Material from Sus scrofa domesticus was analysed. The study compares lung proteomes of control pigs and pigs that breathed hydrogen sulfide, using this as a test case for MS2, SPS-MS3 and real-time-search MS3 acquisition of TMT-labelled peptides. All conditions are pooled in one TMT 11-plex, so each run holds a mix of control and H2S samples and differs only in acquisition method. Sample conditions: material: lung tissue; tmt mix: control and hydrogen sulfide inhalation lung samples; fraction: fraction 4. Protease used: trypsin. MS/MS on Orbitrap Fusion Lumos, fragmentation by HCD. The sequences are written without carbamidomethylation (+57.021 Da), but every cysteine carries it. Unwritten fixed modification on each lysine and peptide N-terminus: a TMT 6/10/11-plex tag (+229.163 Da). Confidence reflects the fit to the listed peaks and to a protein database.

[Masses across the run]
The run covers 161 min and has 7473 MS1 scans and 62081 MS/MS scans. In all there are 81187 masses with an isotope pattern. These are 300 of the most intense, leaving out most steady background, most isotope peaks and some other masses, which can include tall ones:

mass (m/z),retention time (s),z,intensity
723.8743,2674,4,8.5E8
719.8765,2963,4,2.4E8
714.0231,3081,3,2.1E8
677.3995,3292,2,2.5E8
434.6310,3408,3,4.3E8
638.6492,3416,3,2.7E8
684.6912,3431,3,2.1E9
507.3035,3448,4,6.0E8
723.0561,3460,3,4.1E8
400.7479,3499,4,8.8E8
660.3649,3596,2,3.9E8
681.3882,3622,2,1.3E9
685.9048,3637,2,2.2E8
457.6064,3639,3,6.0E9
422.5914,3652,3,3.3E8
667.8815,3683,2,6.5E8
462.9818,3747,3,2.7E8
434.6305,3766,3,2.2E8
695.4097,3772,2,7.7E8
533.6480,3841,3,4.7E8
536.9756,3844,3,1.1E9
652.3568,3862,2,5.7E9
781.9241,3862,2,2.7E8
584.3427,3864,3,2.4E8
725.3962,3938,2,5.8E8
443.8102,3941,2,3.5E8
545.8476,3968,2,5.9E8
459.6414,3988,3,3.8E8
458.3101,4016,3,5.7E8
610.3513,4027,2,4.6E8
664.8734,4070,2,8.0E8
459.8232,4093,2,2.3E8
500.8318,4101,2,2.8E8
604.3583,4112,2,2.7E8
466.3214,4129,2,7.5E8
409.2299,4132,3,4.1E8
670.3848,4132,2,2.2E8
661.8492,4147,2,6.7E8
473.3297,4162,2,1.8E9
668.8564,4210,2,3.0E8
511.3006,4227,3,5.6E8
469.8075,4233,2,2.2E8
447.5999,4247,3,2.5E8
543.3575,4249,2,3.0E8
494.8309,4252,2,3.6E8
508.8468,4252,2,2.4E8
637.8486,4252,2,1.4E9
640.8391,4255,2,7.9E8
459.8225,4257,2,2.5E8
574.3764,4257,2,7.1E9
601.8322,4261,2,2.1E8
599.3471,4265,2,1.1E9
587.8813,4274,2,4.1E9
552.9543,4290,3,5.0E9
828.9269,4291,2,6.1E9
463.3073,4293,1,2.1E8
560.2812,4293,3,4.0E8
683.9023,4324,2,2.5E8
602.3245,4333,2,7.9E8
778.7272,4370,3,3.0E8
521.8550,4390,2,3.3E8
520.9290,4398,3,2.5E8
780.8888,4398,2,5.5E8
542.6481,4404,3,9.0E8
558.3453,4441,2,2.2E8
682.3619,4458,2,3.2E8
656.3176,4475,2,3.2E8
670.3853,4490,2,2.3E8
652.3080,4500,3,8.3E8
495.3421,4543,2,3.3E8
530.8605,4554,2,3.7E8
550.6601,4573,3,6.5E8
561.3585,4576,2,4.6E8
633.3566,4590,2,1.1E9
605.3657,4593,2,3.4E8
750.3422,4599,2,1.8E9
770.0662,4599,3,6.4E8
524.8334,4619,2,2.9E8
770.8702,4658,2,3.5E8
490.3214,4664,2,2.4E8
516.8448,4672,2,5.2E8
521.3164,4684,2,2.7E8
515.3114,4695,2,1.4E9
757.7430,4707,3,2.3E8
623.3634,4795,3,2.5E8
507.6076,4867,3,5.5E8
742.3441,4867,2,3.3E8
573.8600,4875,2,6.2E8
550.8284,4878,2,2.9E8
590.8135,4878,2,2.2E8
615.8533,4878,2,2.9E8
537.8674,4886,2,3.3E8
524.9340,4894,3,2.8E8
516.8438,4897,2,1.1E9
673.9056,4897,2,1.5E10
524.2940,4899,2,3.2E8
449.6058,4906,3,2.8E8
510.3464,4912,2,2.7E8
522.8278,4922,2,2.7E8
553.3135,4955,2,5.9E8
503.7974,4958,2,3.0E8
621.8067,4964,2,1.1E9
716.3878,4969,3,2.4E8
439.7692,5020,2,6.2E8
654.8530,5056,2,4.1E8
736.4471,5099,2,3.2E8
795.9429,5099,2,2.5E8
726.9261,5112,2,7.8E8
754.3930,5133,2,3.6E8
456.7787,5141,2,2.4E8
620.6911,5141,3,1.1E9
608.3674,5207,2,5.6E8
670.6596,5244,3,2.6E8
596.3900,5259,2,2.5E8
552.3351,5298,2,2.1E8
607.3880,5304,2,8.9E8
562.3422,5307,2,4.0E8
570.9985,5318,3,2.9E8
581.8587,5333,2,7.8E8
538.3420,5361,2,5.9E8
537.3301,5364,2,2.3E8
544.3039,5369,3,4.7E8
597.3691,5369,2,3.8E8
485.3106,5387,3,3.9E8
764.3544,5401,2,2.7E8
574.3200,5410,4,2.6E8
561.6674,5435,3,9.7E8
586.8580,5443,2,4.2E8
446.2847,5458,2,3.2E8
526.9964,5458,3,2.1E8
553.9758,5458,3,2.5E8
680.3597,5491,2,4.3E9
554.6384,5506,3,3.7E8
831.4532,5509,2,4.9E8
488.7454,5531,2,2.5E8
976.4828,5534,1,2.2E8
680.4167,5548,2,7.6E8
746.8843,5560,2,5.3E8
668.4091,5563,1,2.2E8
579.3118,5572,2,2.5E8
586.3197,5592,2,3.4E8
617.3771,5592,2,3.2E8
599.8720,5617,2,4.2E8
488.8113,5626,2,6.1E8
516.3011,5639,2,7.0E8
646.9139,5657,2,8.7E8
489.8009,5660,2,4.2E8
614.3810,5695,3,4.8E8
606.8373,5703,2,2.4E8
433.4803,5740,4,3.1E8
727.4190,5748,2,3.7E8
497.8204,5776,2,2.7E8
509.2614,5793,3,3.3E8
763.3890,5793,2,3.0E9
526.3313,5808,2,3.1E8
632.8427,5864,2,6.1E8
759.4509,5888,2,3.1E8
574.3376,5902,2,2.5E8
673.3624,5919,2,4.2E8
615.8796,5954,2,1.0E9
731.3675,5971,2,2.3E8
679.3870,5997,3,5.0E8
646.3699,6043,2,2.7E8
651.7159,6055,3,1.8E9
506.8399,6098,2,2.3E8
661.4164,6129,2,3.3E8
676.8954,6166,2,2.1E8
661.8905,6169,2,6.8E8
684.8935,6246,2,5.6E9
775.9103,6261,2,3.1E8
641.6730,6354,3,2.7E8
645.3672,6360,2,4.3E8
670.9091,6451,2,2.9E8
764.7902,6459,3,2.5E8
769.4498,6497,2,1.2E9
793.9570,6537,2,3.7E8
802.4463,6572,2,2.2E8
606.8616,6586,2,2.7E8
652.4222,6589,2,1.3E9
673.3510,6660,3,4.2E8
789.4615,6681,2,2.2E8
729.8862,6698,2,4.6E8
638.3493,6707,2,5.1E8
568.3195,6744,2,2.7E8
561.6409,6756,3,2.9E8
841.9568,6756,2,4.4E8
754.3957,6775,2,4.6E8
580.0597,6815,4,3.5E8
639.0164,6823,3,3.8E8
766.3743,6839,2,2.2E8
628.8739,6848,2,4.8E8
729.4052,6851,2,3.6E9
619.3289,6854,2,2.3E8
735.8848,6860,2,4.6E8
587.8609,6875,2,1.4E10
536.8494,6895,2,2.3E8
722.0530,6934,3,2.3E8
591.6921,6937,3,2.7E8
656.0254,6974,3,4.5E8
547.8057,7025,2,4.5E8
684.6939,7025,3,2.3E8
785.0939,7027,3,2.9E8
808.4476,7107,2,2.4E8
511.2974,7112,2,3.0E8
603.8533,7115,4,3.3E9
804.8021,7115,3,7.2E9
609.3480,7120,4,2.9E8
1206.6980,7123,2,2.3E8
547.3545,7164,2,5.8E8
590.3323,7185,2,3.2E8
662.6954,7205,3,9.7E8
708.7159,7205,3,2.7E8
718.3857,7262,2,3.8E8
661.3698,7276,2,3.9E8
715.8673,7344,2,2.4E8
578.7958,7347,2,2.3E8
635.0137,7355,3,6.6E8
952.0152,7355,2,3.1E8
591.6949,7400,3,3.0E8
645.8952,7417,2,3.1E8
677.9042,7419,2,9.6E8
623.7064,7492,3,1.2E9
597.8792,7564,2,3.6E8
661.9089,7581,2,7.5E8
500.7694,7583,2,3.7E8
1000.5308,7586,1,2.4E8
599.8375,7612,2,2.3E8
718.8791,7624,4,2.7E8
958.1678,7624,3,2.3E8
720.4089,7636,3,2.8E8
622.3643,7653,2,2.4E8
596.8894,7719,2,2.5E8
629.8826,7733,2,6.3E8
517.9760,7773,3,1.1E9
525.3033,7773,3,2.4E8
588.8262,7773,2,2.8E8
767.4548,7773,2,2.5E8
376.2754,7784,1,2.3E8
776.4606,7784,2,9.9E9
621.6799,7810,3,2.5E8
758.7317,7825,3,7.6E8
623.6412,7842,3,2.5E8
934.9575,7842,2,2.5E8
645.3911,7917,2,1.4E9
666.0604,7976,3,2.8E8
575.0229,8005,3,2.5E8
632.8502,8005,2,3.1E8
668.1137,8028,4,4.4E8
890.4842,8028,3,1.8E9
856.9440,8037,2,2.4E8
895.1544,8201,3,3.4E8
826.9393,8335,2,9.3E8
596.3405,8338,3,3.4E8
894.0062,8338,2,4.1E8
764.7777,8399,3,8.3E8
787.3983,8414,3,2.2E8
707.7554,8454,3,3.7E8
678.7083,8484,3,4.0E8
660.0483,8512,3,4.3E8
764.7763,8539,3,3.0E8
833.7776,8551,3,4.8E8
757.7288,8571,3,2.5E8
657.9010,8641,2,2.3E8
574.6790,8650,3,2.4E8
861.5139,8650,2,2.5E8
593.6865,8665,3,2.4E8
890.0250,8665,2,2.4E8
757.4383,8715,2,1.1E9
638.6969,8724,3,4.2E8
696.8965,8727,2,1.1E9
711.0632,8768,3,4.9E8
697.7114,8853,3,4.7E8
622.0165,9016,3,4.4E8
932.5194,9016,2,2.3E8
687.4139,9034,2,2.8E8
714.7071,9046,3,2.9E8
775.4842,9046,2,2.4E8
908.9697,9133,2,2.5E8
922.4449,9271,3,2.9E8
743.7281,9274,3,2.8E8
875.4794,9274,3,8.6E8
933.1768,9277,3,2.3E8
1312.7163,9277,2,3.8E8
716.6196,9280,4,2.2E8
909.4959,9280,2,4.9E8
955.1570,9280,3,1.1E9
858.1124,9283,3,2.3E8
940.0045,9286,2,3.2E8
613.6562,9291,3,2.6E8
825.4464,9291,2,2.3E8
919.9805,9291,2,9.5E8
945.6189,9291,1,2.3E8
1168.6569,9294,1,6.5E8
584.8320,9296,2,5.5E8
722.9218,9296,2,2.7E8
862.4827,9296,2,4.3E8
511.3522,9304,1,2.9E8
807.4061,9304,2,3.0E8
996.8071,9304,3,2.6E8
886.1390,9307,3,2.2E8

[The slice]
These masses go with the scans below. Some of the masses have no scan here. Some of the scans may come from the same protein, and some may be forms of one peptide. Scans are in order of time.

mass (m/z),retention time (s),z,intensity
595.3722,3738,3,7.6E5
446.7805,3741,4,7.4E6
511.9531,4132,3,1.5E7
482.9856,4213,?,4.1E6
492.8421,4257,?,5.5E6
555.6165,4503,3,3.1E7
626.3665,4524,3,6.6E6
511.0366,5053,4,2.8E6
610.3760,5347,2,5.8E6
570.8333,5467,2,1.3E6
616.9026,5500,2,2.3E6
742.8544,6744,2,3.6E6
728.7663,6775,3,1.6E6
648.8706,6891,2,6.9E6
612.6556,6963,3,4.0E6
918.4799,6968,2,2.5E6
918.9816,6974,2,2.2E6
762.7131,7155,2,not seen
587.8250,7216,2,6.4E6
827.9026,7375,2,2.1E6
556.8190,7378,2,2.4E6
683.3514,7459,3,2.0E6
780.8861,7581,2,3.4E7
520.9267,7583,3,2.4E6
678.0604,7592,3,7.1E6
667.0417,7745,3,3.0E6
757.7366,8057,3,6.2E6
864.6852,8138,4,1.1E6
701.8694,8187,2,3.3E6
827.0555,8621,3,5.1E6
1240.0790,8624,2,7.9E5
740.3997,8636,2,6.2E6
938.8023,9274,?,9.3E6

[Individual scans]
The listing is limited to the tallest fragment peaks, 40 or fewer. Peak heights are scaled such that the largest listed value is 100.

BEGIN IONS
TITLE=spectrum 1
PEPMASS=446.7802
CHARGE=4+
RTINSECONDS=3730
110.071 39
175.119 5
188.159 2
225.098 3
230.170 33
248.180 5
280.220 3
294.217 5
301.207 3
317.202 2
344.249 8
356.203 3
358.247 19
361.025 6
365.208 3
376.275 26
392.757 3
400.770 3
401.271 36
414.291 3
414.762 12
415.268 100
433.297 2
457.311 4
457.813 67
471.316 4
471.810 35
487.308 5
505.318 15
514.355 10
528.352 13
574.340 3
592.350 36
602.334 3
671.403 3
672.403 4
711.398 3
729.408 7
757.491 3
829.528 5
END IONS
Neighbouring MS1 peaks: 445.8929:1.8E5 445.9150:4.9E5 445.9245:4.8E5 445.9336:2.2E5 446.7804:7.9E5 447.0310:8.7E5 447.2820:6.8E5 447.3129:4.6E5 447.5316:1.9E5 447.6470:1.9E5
Ion assignments: b_3++ = 415.268, imm H = 110.071, y_3+ = 592.350, b_4++ = 471.810, whole tag = 230.170, y_1+ = 376.275, b_2++ = 358.247, y_2+ = 505.318, b_5++ = 528.352, y_4+ = 729.408, b_1++ = 294.217, b_3+ = 829.528, y_2-H2O+ = 487.308, y_3-H2O+ = 574.340, internal HS = 225.098, y_4-H2O++ = 356.203, y_4-H2O+ = 711.398, y_4++ = 365.208
Assignment: KQNLLHSEK, 99%
Source protein: Protein phosphatase 1 regulatory subunit (A0A8D1TSZ1)

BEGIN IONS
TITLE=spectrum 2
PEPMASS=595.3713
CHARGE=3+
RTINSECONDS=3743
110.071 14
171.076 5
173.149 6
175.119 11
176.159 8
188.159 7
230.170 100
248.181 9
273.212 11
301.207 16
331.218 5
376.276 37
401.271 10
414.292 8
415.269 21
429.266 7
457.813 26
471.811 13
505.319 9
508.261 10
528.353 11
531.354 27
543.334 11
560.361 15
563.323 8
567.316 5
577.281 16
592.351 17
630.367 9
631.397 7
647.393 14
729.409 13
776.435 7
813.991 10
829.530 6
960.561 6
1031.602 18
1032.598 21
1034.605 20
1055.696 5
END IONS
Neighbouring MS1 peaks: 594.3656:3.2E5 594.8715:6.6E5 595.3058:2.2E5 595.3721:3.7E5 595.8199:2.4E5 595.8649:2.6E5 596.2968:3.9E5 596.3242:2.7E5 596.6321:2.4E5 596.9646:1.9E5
The same neutral mass as scan 1, in a different charge state and at about the same time. Shared peaks include that scan's b_3+, b_3++, b_4++, b_5++, y_1+, y_2+, y_3+ and y_4+.
Ion assignments: whole tag = 230.170, y_1+ = 376.276, b_3++ = 415.269, y_3+ = 592.351, imm H = 110.071, y_4+ = 729.409, b_4++ = 471.811, b_5++ = 528.353, y_2+ = 505.319, b_7-H2O++ = 631.397, b_3+ = 829.530, b_5+ = 1055.696
Assignment: KQNLLHSEK, 99%
Source protein: Protein phosphatase 1 regulatory subunit (A0A8D1TSZ1)

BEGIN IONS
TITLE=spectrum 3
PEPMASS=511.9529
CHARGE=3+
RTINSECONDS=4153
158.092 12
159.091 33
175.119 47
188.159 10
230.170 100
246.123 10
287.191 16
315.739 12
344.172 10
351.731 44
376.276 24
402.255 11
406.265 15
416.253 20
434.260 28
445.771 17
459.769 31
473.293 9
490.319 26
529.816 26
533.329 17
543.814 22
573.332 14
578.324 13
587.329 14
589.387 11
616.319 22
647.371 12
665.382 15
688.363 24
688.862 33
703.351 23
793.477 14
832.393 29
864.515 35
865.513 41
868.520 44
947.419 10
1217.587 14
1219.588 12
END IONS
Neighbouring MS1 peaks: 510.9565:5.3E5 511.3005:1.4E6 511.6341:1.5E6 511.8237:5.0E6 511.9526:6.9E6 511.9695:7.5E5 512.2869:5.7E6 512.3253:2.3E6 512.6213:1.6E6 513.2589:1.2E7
Ion assignments: whole tag = 230.170, y_1+ = 175.119, b_2++ = 351.731, imm W = 159.091, b_4++ = 459.769, y_7+ = 832.393, y_6+ = 703.351, y_5+ = 616.319, b_6++ = 543.814, b_3++ = 416.253, b_7++ = 587.329, b_7-H2O++ = 578.324, y_1-NH3+ = 158.092, y_8+ = 947.419, y_2-NH3+ = 344.172
Assignment: KDESPASWR, 99%
Source protein: Protein phosphatase 1 regulatory subunit (A0A8D1TSZ1)

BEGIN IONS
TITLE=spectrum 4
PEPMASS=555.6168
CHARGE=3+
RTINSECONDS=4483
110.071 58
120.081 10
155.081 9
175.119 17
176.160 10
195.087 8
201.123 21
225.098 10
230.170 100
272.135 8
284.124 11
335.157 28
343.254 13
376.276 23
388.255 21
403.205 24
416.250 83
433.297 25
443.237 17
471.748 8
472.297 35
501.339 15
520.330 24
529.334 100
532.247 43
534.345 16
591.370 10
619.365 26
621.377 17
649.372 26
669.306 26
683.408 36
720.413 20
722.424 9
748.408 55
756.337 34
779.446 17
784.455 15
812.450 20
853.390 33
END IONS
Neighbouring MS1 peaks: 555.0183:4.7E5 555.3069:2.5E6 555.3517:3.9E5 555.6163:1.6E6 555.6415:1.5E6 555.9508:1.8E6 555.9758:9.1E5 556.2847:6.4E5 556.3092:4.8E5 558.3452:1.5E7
Ion assignments: b_2+ = 529.334, whole tag = 230.170, b_1+ = 416.250, imm H = 110.071, y_4+ = 532.247, b_4+ = 683.408, y_6+ = 756.337, y_7+ = 853.390, y_5++ = 335.157, y_5+ = 669.306, y_3+ = 403.205, a_1+ = 388.255, b_5+ = 812.450, y_1+ = 175.119, a_5+ = 784.455, a_2+ = 501.339, internal PGE = 284.124, internal SH = 225.098, internal PG = 155.081, y_2-NH3+ = 272.135
Assignment: WLPGEPSHENNR, 99%
Source protein: Macrophage mannose receptor 1 (MRC1, A0A8D0UMF5)

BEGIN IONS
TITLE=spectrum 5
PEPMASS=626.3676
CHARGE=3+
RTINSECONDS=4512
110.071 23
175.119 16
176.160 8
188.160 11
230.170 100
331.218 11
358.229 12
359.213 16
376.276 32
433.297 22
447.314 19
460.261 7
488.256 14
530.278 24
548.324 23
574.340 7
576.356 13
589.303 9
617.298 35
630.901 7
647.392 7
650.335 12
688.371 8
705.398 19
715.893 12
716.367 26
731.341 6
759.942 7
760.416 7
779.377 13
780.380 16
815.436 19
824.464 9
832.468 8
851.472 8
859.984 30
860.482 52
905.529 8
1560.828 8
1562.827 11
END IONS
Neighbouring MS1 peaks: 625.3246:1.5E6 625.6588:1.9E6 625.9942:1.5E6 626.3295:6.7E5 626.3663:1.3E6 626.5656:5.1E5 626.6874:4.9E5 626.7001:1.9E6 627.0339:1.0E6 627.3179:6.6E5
Ion assignments: whole tag = 230.170, b_3+ = 617.298, y_1+ = 376.276, b_4+ = 716.367, y_2+ = 447.314, y_4+ = 705.398, b_5+ = 815.436, b_1+ = 359.213, b_2+ = 488.256, y_3+ = 576.356, b_8++ = 715.893, a_1+ = 331.218, a_3+ = 589.303, y_4-NH3+ = 688.371, y_7++ = 630.901, y_9++ = 759.942, a_2+ = 460.261
Assignment: EEEVVKEEAK, 99%
Source protein: Cell cycle and apoptosis regulator 2 (A0A8D0PND5)

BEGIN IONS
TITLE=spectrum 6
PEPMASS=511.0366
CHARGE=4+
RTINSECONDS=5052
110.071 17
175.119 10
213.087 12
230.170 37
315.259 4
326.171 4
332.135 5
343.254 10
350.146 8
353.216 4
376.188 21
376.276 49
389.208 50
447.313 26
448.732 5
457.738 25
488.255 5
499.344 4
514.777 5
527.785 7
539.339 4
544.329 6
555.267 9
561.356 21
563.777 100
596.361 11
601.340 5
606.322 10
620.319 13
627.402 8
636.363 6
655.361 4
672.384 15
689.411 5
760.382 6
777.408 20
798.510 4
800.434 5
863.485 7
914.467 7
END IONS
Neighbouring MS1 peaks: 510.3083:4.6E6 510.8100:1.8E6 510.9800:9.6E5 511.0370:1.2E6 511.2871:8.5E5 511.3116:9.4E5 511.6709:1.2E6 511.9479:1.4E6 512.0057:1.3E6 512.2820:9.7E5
Ion assignments: b_7++ = 563.777, b_4++ = 389.208, y_1+ = 376.276, whole tag = 230.170, y_2+ = 447.313, b_5++ = 457.738, y_3+ = 561.356, b_7+++ = 376.188, b_4+ = 777.408, imm H = 110.071, y_4-NH3+ = 672.384, b_8++ = 620.319, internal PD = 213.087, b_7-NH3++ = 555.267, internal DHP = 350.146, b_5+ = 914.467, y_3-NH3+ = 544.329, b_4-NH3+ = 760.382, b_5-H2O++ = 448.732, y_4+ = 689.411, internal PDL = 326.171
Assignment: FREDHPDLIQNAK, 99%
Source protein: Nucleolar transcription factor 1 (UBTF, A0A8D1WXR7)

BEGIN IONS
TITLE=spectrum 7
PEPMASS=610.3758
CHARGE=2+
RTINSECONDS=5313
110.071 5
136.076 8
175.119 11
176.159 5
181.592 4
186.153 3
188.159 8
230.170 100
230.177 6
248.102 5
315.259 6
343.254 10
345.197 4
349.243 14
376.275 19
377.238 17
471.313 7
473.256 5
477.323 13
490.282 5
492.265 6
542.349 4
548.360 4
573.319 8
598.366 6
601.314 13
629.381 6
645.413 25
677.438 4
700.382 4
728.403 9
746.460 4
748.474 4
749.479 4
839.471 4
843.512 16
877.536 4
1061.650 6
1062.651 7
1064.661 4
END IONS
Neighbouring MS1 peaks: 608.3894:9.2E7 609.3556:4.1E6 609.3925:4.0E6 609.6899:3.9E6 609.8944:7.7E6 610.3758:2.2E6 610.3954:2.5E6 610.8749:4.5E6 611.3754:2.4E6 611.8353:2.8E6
Ion assignments: whole tag = 230.170, y_4+ = 645.413, y_1+ = 376.275, b_1+ = 377.238, y_6+ = 843.512, a_1+ = 349.243, y_2+ = 477.323, y_5+ = 746.460, y_3+ = 548.360
Assignment: FPTPATK, 99%
Source protein: Protein phosphatase 1 regulatory subunit (A0A8D1TSZ1)

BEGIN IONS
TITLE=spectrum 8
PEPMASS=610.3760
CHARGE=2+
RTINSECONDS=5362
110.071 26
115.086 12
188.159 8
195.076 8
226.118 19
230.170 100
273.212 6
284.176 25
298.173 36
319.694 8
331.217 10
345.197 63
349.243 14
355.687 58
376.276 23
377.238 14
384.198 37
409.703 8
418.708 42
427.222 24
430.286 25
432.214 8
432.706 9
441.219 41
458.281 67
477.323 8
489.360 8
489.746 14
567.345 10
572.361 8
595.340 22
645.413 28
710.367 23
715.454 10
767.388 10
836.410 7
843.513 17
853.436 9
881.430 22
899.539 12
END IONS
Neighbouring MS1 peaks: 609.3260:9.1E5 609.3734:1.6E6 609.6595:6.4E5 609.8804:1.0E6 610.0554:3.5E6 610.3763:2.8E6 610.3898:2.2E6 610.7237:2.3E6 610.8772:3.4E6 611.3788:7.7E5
Same precursor as scan 7. Recurring here: that scan's b_1+, y_1+, y_2+, y_4+ and y_6+.
Ion assignments: whole tag = 230.170, y_4+ = 645.413, y_1+ = 376.276, y_6+ = 843.513, b_1+ = 377.238, a_1+ = 349.243, y_2+ = 477.323
Assignment: FPTPATK, 90%
Source protein: Protein phosphatase 1 regulatory subunit (A0A8D1TSZ1)

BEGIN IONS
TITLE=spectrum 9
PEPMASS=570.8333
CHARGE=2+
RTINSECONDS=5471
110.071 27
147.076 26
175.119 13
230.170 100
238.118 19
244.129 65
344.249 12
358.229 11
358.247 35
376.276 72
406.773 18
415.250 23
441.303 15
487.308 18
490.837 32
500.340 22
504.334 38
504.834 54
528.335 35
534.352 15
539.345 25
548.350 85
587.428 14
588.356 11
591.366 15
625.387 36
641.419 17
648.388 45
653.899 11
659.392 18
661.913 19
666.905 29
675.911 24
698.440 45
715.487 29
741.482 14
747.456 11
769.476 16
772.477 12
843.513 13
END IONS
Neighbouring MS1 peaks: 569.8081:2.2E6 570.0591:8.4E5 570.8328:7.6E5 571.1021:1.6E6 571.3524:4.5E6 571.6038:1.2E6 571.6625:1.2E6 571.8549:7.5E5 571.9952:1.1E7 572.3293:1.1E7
Ion assignments: whole tag = 230.170, y_2+ = 244.129, b_5+ = 698.440, b_3+ = 528.335, y_1+ = 147.076, b_2+ = 415.250, a_3+ = 500.340, b_4+ = 641.419, b_6+ = 769.476, a_6+ = 741.482, b_1+ = 358.229
Assignment: QGILGAQPQ, 99%
Source protein: Cell cycle and apoptosis regulator 2 (A0A8D0PND5)

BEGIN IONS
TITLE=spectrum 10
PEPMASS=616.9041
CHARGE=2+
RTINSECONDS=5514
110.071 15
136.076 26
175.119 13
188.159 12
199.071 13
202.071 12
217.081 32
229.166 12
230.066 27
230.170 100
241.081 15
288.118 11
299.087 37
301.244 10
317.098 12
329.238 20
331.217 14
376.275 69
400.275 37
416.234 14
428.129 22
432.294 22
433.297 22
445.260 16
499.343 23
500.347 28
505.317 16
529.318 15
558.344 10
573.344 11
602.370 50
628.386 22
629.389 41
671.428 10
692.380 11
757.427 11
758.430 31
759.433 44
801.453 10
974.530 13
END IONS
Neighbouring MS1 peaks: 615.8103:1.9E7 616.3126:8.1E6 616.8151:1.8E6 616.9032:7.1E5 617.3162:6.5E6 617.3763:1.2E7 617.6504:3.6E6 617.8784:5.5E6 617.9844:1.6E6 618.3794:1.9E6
Ion assignments: whole tag = 230.170, y_1+ = 376.275, b_2+ = 400.275, b_5+ = 671.428, b_4+ = 558.344
Assignment: AVASLSVK, 60%
Source protein: Nucleoprotein TPR (TPR, A0A4X1TT55), if the peptide is right

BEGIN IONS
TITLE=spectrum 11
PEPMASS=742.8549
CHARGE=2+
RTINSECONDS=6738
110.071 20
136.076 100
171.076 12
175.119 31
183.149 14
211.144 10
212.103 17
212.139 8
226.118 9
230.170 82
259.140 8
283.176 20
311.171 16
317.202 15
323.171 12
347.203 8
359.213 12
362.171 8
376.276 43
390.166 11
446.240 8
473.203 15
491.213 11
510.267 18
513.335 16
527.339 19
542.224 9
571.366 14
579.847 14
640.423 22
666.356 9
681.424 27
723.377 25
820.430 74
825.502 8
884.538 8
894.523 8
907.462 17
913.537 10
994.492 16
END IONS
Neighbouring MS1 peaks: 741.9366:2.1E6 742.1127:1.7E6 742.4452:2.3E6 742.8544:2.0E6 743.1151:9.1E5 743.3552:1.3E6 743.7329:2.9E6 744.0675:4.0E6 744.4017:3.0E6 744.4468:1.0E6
Ion assignments: nothing assigned
Assignment: not identified

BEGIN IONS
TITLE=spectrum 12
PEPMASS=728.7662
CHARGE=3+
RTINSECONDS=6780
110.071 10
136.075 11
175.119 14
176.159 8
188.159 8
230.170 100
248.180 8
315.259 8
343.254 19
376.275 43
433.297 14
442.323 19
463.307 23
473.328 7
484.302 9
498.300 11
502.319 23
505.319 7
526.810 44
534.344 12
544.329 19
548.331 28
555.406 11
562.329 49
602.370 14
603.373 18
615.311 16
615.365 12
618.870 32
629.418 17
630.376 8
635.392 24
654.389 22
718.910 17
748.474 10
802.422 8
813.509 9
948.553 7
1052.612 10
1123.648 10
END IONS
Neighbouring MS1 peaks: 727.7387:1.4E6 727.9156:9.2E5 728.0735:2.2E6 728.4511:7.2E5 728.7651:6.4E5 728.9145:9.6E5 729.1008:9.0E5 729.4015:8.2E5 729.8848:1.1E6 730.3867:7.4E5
Ion assignments: whole tag = 230.170, b_7++ = 562.329, b_6++ = 526.810, y_1+ = 376.275, b_8++ = 618.870, y_4+ = 635.392, y_2+ = 463.307, b_9++ = 654.389, b_10++ = 718.910, y_3+ = 534.344, imm Y = 136.075, b_5++ = 498.300, y_5+ = 748.474, b_7+ = 1123.648, b_6+ = 1052.612, y_7+ = 948.553
Assignment: KTGSYGALAEITASK, 99%
Source protein: Protein phosphatase 1 regulatory subunit (A0A8D1TSZ1)

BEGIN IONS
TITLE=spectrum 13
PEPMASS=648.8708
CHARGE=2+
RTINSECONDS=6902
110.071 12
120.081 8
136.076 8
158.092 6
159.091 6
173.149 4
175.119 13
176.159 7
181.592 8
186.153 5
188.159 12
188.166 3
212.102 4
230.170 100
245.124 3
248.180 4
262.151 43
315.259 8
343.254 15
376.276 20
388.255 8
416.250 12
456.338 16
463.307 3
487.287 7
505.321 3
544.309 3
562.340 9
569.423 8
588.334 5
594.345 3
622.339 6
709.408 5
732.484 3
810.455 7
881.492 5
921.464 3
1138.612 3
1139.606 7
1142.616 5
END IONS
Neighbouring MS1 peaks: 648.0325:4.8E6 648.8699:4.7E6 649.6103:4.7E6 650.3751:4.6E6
Ion assignments: whole tag = 230.170, y_1+ = 376.276, b_1+ = 416.250, y_3+ = 562.340, imm F = 120.081, a_1+ = 388.255, y_5+ = 810.455, b_2+ = 487.287, imm W = 159.091, y_6+ = 881.492, y_4+ = 709.408, b_3+ = 588.334, b_6+ = 921.464, y_2+ = 505.321
Assignment: WATFGEK, 99%
Source protein: Zymogen granule protein 16B (ZG16B, A0A4X1VVM5)

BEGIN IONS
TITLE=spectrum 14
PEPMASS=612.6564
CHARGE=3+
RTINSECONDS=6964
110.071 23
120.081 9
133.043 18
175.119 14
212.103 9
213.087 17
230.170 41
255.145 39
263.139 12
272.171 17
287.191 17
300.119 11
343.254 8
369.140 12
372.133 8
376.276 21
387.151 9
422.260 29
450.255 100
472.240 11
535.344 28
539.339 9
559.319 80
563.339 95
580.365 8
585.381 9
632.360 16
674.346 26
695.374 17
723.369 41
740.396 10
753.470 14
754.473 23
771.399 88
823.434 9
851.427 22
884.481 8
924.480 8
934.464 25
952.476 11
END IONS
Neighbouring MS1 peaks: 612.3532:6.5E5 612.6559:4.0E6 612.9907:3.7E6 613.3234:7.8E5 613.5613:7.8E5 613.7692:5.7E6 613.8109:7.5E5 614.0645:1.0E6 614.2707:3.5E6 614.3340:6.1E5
Ion assignments: b_2+ = 450.255, b_3+ = 563.339, y_7+ = 771.399, y_5+ = 559.319, b_4+ = 723.369, whole tag = 230.170, y_2-NH3+ = 255.145, a_2+ = 422.260, a_3+ = 535.344, y_6+ = 674.346, b_6-H2O+ = 934.464, b_5+ = 851.427, imm C(cam) = 133.043, y_2+ = 272.171, a_4+ = 695.374, internal PD = 213.087, b_1+ = 287.191, y_1+ = 175.119, internal PDS = 300.119, b_6+ = 952.476, a_5+ = 823.434, internal PDSS = 387.151, y_8+ = 884.481, a_6+ = 924.480
Assignment: GYICQTLPDSSLPR, 99%
Source protein: Macrophage mannose receptor 1 (MRC1, A0A8D0UMF5)

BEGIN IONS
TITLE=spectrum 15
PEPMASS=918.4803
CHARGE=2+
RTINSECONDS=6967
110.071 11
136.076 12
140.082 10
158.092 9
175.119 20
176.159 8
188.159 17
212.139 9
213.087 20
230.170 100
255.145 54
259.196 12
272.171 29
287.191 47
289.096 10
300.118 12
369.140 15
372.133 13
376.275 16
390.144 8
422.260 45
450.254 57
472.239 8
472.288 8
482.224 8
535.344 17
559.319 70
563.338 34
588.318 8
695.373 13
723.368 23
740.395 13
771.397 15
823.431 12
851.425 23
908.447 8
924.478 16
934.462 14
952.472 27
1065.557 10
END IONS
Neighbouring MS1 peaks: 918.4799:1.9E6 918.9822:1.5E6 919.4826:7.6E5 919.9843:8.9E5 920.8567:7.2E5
Same neutral mass as scan 14, at another charge and at about the same time. Recurring here: scan 14's b_3+, b_4+, b_5+, b_6+, y_1+, y_2+, y_5+ and y_7+.
Ion assignments: whole tag = 230.170, y_5+ = 559.319, b_2+ = 450.254, y_2-NH3+ = 255.145, b_1+ = 287.191, a_2+ = 422.260, b_3+ = 563.338, y_2+ = 272.171, b_6+ = 952.472, b_5+ = 851.425, b_4+ = 723.368, y_1+ = 175.119, internal PD = 213.087, a_3+ = 535.344, a_6+ = 924.478, y_7+ = 771.397, b_6-H2O+ = 934.462, internal CQT-H2O = 372.133, a_4+ = 695.373, internal PDS = 300.118, a_5+ = 823.431, a_1+ = 259.196, imm Y = 136.076, internal CQ = 289.096, b_7+ = 1065.557, y_1-NH3+ = 158.092, y_4+ = 472.288, internal CQT = 390.144
Assignment: GYICQTLPDSSLPR, 99%
Source protein: Macrophage mannose receptor 1 (MRC1, A0A8D0UMF5)

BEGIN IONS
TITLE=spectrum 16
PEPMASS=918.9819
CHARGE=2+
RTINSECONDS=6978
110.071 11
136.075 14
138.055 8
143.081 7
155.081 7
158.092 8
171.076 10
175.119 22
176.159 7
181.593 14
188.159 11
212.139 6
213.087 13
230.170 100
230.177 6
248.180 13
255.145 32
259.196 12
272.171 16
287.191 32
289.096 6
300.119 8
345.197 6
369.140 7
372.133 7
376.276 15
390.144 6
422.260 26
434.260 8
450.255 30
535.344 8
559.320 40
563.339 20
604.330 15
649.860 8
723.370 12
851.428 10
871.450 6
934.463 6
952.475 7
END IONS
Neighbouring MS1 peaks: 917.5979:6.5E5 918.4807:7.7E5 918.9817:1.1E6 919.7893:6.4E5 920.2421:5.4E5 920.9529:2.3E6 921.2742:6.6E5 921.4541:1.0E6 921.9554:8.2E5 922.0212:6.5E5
Ion assignments: whole tag = 230.170, y_5+ = 559.320, b_1+ = 287.191, y_2-NH3+ = 255.145, b_2+ = 450.255, a_2+ = 422.260, y_1+ = 175.119, b_3+ = 563.339, y_2+ = 272.171, imm Y = 136.075, internal PD = 213.087, a_1+ = 259.196, b_4+ = 723.370, b_5+ = 851.428, a_3+ = 535.344, y_1-NH3+ = 158.092, internal PDS = 300.119, b_6+ = 952.475, internal CQT-H2O = 372.133, b_6-H2O+ = 934.463, internal CQ = 289.096, internal CQT = 390.144
Assignment: GYICQTLPDSSLPR at M+1, 99%
Source protein: Macrophage mannose receptor 1 (MRC1, A0A8D0UMF5)

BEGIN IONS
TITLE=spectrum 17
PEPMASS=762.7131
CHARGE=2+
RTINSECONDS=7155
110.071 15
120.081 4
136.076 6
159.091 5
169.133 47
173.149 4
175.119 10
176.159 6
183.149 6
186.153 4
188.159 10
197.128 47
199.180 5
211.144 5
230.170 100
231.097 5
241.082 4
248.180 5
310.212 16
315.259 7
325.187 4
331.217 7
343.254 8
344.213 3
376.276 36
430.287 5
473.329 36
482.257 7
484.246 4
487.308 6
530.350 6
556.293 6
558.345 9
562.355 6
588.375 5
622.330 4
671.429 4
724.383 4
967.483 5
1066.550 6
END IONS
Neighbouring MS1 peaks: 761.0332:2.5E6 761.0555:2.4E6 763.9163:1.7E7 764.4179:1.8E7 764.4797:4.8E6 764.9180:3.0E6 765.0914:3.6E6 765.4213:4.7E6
Ion assignments: nothing assigned
Assignment: unassigned

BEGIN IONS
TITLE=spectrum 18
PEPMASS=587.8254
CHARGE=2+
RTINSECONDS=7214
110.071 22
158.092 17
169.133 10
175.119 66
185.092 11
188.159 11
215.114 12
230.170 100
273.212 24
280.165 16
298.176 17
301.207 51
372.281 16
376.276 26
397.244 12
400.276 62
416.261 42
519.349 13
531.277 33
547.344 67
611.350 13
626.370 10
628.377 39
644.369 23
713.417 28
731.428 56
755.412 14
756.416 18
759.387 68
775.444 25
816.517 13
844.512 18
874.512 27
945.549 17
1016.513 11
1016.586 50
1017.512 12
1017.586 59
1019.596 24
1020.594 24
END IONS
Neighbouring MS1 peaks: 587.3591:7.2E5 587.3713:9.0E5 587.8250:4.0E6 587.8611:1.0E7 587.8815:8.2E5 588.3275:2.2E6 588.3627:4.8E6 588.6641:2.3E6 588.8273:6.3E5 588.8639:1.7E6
Ion assignments: whole tag = 230.170, b_4+ = 759.387, y_1+ = 175.119, y_3+ = 416.261, b_2+ = 531.277, y_1-NH3+ = 158.092
Assignment: WDLDLQR, 65%
Source protein: Phosphatidylinositol glycan anchor biosynthesis class T (PIGT, A0A8D1GGF7), if the peptide is right

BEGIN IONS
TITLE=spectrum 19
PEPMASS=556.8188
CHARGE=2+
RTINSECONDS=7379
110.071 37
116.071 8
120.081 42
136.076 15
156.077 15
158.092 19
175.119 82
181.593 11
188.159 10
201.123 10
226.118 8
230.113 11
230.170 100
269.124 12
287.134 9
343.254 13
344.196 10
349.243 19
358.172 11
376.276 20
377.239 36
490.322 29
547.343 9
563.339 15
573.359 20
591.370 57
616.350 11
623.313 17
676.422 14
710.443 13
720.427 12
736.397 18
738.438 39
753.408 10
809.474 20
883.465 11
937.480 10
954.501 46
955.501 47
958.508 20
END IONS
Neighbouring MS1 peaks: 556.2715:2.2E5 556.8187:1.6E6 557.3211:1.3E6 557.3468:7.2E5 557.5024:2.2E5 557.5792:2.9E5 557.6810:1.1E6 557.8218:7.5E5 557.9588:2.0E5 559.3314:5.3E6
Ion assignments: whole tag = 230.170, y_1+ = 175.119, b_3+ = 591.370, imm F = 120.081, b_4+ = 738.438, b_1+ = 377.239, b_2+ = 490.322, b_5+ = 809.474, b_3-H2O+ = 573.359, a_1+ = 349.243, y_1-NH3+ = 158.092, y_6+ = 736.397, y_5+ = 623.313, a_4+ = 710.443, b_4-H2O+ = 720.427, y_3-NH3+ = 358.172, y_2-NH3+ = 287.134
Assignment: FLTFAER, 99%
Source protein: Uncharacterized protein (A0A4X1T067)

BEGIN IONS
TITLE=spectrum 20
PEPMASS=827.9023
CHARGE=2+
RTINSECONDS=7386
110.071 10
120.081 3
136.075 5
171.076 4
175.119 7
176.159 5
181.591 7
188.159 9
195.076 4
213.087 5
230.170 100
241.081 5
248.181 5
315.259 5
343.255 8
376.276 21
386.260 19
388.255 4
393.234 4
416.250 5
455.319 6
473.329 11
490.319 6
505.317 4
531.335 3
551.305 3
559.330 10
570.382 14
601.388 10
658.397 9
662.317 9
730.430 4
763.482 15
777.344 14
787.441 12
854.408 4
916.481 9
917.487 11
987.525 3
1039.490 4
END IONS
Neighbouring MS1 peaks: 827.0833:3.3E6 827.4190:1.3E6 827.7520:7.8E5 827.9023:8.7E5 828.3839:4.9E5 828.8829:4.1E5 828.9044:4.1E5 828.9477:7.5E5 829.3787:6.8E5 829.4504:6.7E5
Ion assignments: whole tag = 230.170, y_1+ = 376.276, b_4+ = 777.344, b_3+ = 662.317, y_2+ = 490.319, b_1+ = 416.250, a_1+ = 388.255
Assignment: WMDDICDNK, 90%
Source protein: Macrophage mannose receptor 1 (MRC1, A0A8D0UMF5)
Probable second peptide in the scan: LSEVEEAQETSMETDPKP, charge 3, m/z 826.75; its peaks: y_2+ = 473.329, b_3+ = 559.330, y_3+ = 570.382, b_4+ = 658.397, b_5+ = 787.441, b_6+ = 916.481, b_7+ = 987.525

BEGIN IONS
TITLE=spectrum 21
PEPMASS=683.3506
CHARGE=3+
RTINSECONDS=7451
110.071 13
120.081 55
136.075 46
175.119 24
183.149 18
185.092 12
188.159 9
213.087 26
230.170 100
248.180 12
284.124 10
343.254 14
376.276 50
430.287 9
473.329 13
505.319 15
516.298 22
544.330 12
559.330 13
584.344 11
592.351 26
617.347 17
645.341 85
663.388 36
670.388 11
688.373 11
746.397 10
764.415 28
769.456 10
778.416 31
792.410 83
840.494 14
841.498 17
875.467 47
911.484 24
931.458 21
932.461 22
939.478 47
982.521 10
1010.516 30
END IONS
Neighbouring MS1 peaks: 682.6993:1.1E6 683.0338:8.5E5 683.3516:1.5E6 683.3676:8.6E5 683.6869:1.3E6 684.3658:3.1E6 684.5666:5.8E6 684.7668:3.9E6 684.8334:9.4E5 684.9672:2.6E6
Ion assignments: whole tag = 230.170, b_4+ = 645.341, b_5+ = 792.410, imm F = 120.081, y_1+ = 376.276, y_6+ = 875.467, b_6+ = 939.478, imm Y = 136.075, y_4+ = 663.388, y_5+ = 778.416, b_7+ = 1010.516, a_5+ = 764.415, internal PD = 213.087, y_3+ = 592.351, a_6+ = 911.484, b_3+ = 516.298, a_4+ = 617.347, y_2+ = 505.319, internal PD-CO = 185.092, a_7+ = 982.521, internal PDA = 284.124
Assignment: TGQEFFAYPDASEK, 99%
Source protein: Zymogen granule protein 16B (ZG16B, A0A4X1VVM5)

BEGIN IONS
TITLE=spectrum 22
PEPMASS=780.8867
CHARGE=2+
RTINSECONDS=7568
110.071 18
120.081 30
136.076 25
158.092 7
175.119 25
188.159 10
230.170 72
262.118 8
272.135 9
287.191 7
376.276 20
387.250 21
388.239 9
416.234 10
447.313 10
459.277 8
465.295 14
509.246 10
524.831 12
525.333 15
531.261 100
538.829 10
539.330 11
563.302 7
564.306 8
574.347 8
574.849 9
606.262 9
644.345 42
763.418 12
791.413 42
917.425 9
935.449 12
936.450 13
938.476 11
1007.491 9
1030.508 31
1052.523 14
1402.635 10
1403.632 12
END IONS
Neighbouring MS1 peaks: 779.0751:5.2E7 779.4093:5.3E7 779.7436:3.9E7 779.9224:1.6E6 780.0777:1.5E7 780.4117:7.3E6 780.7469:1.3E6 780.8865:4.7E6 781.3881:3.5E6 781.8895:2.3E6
Ion assignments: b_3+ = 531.261, whole tag = 230.170, b_4+ = 644.345, b_5+ = 791.413, y_8+ = 1030.508, imm F = 120.081, y_1+ = 175.119, imm Y = 136.076, b_7+ = 1052.523, a_5+ = 763.418, b_6+ = 938.476, b_2+ = 416.234, y_4+ = 509.246, y_2-NH3+ = 272.135, a_2+ = 388.239, y_7+ = 917.425, y_5-NH3+ = 606.262, internal FN = 262.118, b_1+ = 287.191, y_1-NH3+ = 158.092
Assignment: GEDIFFNYGNR, 99%
Source protein: Macrophage mannose receptor 1 (MRC1, A0A8D0UMF5)

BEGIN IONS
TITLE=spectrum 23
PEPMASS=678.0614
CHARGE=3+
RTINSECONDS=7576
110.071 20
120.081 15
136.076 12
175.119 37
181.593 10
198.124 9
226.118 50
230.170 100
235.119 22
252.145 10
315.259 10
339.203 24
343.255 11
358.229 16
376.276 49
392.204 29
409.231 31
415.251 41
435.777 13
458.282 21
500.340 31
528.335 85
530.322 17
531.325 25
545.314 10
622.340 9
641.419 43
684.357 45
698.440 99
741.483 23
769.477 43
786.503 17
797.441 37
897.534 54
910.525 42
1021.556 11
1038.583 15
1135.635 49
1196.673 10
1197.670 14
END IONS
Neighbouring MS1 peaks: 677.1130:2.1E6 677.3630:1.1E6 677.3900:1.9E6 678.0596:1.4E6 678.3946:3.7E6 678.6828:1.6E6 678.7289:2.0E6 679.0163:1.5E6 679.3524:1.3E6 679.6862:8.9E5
Compared with scan 9, this peptide measures about 891.51 Da heavier. The peaks in common include that scan's b_1+, b_2+, b_3+, b_4+, b_5+ and b_6+. Moved by the same mass: scan 9's y_1+ to 1038.583 (y_8+ here), y_2+ to 1135.635 (y_9+ here).
Ion assignments: whole tag = 230.170, b_5+ = 698.440, b_3+ = 528.335, b_7+ = 897.534, internal QP = 226.118, y_9+ = 1135.635, y_5+ = 684.357, b_6+ = 769.477, b_4+ = 641.419, y_7+ = 910.525, b_2+ = 415.251, y_1+ = 175.119, y_6+ = 797.441, y_3+ = 409.231, a_3+ = 500.340, y_3-NH3+ = 392.204, internal PQL = 339.203, a_6+ = 741.483, internal PH = 235.119, imm H = 110.071, b_1+ = 358.229, imm F = 120.081, y_8+ = 1038.583, y_8-NH3+ = 1021.556, internal QP-CO = 198.124
Assignment: QGILGAQPQLIFQPHR, 99%
Source protein: Cell cycle and apoptosis regulator 2 (A0A8D0PND5)

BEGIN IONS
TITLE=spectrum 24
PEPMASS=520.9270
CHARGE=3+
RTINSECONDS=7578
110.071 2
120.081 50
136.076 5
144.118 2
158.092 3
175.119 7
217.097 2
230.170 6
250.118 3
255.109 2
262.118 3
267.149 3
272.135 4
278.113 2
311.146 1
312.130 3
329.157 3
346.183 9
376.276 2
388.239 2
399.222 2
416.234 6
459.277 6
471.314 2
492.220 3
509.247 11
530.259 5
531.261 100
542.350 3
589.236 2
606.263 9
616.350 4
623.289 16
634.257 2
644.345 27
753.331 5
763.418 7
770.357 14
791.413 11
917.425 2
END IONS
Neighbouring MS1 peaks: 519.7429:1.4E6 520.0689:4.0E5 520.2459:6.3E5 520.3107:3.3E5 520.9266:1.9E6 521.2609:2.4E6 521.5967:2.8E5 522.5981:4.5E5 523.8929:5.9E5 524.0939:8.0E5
Same neutral mass as scan 22, at another charge and at about the same time. Shared peaks include scan 22's b_2+, b_3+, b_4+, b_5+, y_1+, y_4+ and y_7+.
Ion assignments: b_3+ = 531.261, imm F = 120.081, b_4+ = 644.345, y_5+ = 623.289, y_6+ = 770.357, y_4+ = 509.247, b_5+ = 791.413, y_5-NH3+ = 606.263, y_3+ = 346.183, y_1+ = 175.119, a_5+ = 763.418, whole tag = 230.170, b_2+ = 416.234, imm Y = 136.076, y_6-NH3+ = 753.331, a_4+ = 616.350, y_2-NH3+ = 272.135, internal NY-CO = 250.118, internal FN = 262.118, y_3-NH3+ = 329.157, y_4-NH3+ = 492.220, y_1-NH3+ = 158.092, y_7+ = 917.425, a_2+ = 388.239, internal NY = 278.113
Assignment: GEDIFFNYGNR, 99%
Source protein: Macrophage mannose receptor 1 (MRC1, A0A8D0UMF5)

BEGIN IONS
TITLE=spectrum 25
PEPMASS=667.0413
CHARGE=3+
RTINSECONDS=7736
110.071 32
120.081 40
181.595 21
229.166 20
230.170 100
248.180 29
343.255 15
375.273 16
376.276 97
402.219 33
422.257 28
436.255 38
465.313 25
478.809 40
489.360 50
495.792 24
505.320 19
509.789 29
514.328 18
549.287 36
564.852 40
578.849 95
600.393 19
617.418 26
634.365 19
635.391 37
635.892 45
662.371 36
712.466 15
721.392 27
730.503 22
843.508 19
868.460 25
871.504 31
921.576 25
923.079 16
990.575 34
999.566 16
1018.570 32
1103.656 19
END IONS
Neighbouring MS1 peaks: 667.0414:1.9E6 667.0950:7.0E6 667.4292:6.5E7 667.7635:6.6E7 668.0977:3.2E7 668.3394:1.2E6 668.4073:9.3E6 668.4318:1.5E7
Ion assignments: whole tag = 230.170, y_1+ = 376.276, imm F = 120.081, b_6++ = 436.255, a_7+ = 990.575, b_7+ = 1018.570, b_6+ = 871.504, b_7++ = 509.789, y_4+ = 721.392, y_5+ = 868.460, b_2-H2O+ = 465.313, y_2+ = 505.320, y_3+ = 634.365, a_6+ = 843.508
Assignment: RPVSAMFIFSEEK, 99%
Source protein: Nucleolar transcription factor 1 (UBTF, A0A8D1WXR7)

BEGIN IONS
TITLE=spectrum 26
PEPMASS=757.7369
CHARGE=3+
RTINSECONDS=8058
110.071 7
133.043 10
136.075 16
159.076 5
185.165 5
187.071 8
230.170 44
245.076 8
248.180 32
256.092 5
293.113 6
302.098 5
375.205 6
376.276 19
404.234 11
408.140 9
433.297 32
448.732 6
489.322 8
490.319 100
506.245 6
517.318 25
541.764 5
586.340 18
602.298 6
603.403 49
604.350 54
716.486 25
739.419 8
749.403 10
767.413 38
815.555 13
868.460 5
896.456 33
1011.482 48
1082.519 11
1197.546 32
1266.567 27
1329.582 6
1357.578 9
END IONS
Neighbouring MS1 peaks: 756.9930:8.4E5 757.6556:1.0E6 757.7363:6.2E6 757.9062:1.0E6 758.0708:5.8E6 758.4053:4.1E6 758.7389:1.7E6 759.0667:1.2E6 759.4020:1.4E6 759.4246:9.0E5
Ion assignments: y_3+ = 490.319, b_4+ = 604.350, y_4+ = 603.403, b_7+ = 1011.482, whole tag = 230.170, b_5+ = 767.413, b_6+ = 896.456, b_9+ = 1197.546, y_2+ = 433.297, b_3+ = 517.318, y_5+ = 716.486, y_1+ = 376.276, b_4-H2O+ = 586.340, imm Y = 136.075, y_6+ = 815.555, b_2+ = 404.234, b_8+ = 1082.519, b_5-H2O+ = 749.403, imm C(cam) = 133.043, internal YED = 408.140, b_10+ = 1357.578, internal DA = 187.071, a_5+ = 739.419, internal ED = 245.076, a_3+ = 489.322, a_10+ = 1329.582, internal YE = 293.113, internal DAD = 302.098, internal DA-CO = 159.076, a_6+ = 868.460
Assignment: SSLSYEDADCVVIIGGK, 99%
Source protein: Macrophage mannose receptor 1 (MRC1, A0A8D0UMF5)

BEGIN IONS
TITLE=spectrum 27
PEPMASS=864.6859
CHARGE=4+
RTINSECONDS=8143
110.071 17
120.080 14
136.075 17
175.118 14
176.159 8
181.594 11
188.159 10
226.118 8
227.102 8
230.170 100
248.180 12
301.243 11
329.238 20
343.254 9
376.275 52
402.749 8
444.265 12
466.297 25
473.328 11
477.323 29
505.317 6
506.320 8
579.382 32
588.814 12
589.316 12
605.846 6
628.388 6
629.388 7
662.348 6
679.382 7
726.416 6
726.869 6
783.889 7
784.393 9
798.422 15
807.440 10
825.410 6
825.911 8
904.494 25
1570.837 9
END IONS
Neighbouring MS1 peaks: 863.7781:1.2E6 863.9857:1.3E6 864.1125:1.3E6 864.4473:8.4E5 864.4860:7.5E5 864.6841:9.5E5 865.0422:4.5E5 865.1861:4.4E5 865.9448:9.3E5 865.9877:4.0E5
Ion assignments: whole tag = 230.170, y_1+ = 376.275, b_3+ = 579.382, y_2+ = 477.323, y_7+ = 904.494, b_2+ = 466.297, b_1+ = 329.238, imm Y = 136.075, imm H = 110.071, imm F = 120.080, b_8++ isotope = 589.316, b_8++ = 588.814, a_1+ = 301.243, y_6+ = 807.440, b_11++ isotope = 784.393, internal PQ = 226.118, b_12-H2O++ isotope = 825.911, b_5++ = 402.749, b_11++ = 783.889, y_4+ = 679.382, b_12-H2O++ = 825.410, b_10++ = 726.869, b_9++ = 662.348
Assignment: VHLPQEENFENTLYFNSASTPGASDTK at M+1, 98%
Source protein: Macrophage mannose receptor 1 (MRC1, A0A8D0UMF5)

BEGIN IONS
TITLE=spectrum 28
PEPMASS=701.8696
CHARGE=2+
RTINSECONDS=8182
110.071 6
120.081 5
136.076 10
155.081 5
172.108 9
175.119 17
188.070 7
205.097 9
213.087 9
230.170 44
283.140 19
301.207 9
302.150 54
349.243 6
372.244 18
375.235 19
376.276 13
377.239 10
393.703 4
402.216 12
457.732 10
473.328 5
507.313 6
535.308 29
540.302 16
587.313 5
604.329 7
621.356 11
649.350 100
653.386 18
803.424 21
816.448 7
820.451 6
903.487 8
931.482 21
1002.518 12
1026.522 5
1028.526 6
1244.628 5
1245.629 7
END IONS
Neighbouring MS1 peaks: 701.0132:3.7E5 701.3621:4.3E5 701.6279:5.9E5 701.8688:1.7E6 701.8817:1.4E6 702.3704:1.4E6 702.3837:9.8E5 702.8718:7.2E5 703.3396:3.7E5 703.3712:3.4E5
Ion assignments: b_4+ = 649.350, y_2+ = 302.150, whole tag = 230.170, b_3+ = 535.308, b_6+ = 803.424, b_7+ = 931.482, internal PGQ = 283.140, b_2+ = 372.244, b_8+ = 1002.518, a_4+ = 621.356, imm Y = 136.076, y_1+ = 205.097, b_1+ = 301.207, a_7+ = 903.487, a_3+ = 507.313, internal PG = 155.081
Assignment: AAYNPGQAVPW, 99%
Source protein: Cell cycle and apoptosis regulator 2 (A0A8D0PND5)

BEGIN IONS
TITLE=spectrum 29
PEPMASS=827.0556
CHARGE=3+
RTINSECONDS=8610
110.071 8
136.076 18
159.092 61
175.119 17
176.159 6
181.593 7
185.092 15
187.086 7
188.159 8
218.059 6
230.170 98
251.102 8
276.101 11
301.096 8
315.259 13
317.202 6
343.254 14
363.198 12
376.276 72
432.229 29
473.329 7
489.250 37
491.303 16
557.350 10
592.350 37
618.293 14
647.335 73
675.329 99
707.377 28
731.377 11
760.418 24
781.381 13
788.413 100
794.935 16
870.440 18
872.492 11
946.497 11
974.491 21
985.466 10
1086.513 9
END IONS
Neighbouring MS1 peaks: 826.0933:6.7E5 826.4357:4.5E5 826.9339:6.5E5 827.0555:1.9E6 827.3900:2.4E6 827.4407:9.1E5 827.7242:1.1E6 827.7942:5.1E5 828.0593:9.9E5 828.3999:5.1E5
Ion assignments: b_5+ = 788.413, b_4+ = 675.329, whole tag = 230.170, a_4+ = 647.335, y_1+ = 376.276, imm W = 159.092, y_3+ = 592.350, b_3+ = 489.250, b_2+ = 432.229, y_4+ = 707.377, a_5+ = 760.418, b_6+ = 974.491, imm Y = 136.076, y_5+ = 870.440, y_2+ = 491.303, a_6+ = 946.497, y_6+ = 985.466, y_7+ = 1086.513, internal CG = 218.059, b_1+ = 317.202
Assignment: SDGWLWCGTTTDYDTDK, 99%
Source protein: Macrophage mannose receptor 1 (MRC1, A0A8D0UMF5)
Probable second peptide in the scan: LVDSLDVGFDTSR, charge 2, m/z 826.94; its peaks: y_1+ = 175.119, y_3+ = 363.198, b_3+ = 557.350, y_7+ = 781.381, b_6+ = 872.492

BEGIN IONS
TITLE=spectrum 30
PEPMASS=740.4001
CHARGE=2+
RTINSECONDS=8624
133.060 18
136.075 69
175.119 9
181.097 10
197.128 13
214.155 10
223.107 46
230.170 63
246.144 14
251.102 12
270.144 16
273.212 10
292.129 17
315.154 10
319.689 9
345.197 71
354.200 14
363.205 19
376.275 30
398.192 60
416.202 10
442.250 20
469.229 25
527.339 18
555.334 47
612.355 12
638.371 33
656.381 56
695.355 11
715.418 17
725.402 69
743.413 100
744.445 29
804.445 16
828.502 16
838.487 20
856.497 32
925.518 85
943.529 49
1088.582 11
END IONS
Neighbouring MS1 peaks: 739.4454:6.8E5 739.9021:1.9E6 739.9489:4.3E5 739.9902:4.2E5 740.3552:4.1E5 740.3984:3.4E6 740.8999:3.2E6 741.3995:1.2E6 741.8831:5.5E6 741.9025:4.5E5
Ion assignments: b_5+ = 743.413, b_7-H2O+ = 925.518, b_1+ = 345.197, imm Y = 136.075, b_5-H2O+ = 725.402, whole tag = 230.170, b_4+ = 656.381, b_7+ = 943.529, b_3+ = 555.334, internal SY-CO = 223.107, b_4-H2O+ = 638.371, b_6+ = 856.497, b_2+ = 442.250, b_6-H2O+ = 838.487, y_1+ = 133.060, a_3+ = 527.339, a_5+ = 715.418, internal YQ = 292.129, a_6+ = 828.502, y_2+ = 246.144, internal SY = 251.102, b_8-H2O+ = 1088.582
Assignment: DPLTSISYQIN, 99%
Source protein: Macrophage mannose receptor 1 (MRC1, A0A8D0UMF5)

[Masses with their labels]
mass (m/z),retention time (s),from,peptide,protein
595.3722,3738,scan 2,KQNLLHSEK,Protein phosphatase 1 regulatory subunit (A0A8D1TSZ1)
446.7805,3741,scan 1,KQNLLHSEK,Protein phosphatase 1 regulatory subunit (A0A8D1TSZ1)
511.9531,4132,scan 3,KDESPASWR,Protein phosphatase 1 regulatory subunit (A0A8D1TSZ1)
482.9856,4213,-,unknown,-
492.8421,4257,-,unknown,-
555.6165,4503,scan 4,WLPGEPSHENNR,MRC1
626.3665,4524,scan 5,EEEVVKEEAK,Cell cycle and apoptosis regulator 2 (A0A8D0PND5)
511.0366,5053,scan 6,FREDHPDLIQNAK,UBTF
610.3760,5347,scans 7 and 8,FPTPATK,Protein phosphatase 1 regulatory subunit (A0A8D1TSZ1)
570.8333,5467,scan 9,QGILGAQPQ,Cell cycle and apoptosis regulator 2 (A0A8D0PND5)
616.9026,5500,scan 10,AVASLSVK (uncertain),"TPR, if the peptide is right"
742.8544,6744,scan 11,unknown,-
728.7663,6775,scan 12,KTGSYGALAEITASK,Protein phosphatase 1 regulatory subunit (A0A8D1TSZ1)
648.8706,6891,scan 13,WATFGEK,ZG16B
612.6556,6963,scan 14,GYICQTLPDSSLPR,MRC1
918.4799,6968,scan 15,GYICQTLPDSSLPR,MRC1
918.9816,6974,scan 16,GYICQTLPDSSLPR at M+1,MRC1
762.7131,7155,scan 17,unknown,-
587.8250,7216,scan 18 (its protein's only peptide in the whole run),WDLDLQR (uncertain),"PIGT, if the peptide is right (rests on one peptide)"
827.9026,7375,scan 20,WMDDICDNK,MRC1
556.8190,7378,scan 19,FLTFAER,Uncharacterized protein (A0A4X1T067)
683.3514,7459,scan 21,TGQEFFAYPDASEK,ZG16B
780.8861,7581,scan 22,GEDIFFNYGNR,MRC1
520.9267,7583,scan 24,GEDIFFNYGNR,MRC1
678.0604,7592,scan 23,QGILGAQPQLIFQPHR,Cell cycle and apoptosis regulator 2 (A0A8D0PND5)
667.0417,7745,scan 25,RPVSAMFIFSEEK,UBTF
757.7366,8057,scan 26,SSLSYEDADCVVIIGGK,MRC1
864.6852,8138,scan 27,VHLPQEENFENTLYFNSASTPGASDTK at M+1,MRC1
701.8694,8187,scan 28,AAYNPGQAVPW,Cell cycle and apoptosis regulator 2 (A0A8D0PND5)
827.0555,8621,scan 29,SDGWLWCGTTTDYDTDK,MRC1
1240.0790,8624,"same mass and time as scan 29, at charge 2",SDGWLWCGTTTDYDTDK,MRC1
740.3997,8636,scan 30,DPLTSISYQIN,MRC1
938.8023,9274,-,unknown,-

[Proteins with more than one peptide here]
- Scans 1, 2, 3, 7, 8 and 12: 4 peptides of Protein phosphatase 1 regulatory subunit (A0A8D1TSZ1). These scans cover residues 286-294, 453-459, 468-476 and 481-495 of its 1085 residues.
- Scans 4, 14, 15, 16, 20, 22, 24, 26, 27, 29 and 30: 8 peptides of Macrophage mannose receptor 1 (MRC1, A0A8D0UMF5). These scans cover residues 112-122, 188-204, 223-233, 448-459, 1042-1058, 1065-1073, 1075-1088 and 1434-1460 of its 1474 residues.
- Scans 5, 9, 23 and 28: 4 peptides of Cell cycle and apoptosis regulator 2 (A0A8D0PND5). These scans cover residues 171-181, 212-227 and 654-663 of its 990 residues.
- Scans 6 and 25: 2 peptides of Nucleolar transcription factor 1 (UBTF, A0A8D1WXR7). These scans cover residues 179-191 and 372-384 of its 769 residues.
- Scans 13 and 21: 2 peptides of Zymogen granule protein 16B (ZG16B, A0A4X1VVM5). These scans cover residues 108-128 of its 169 residues.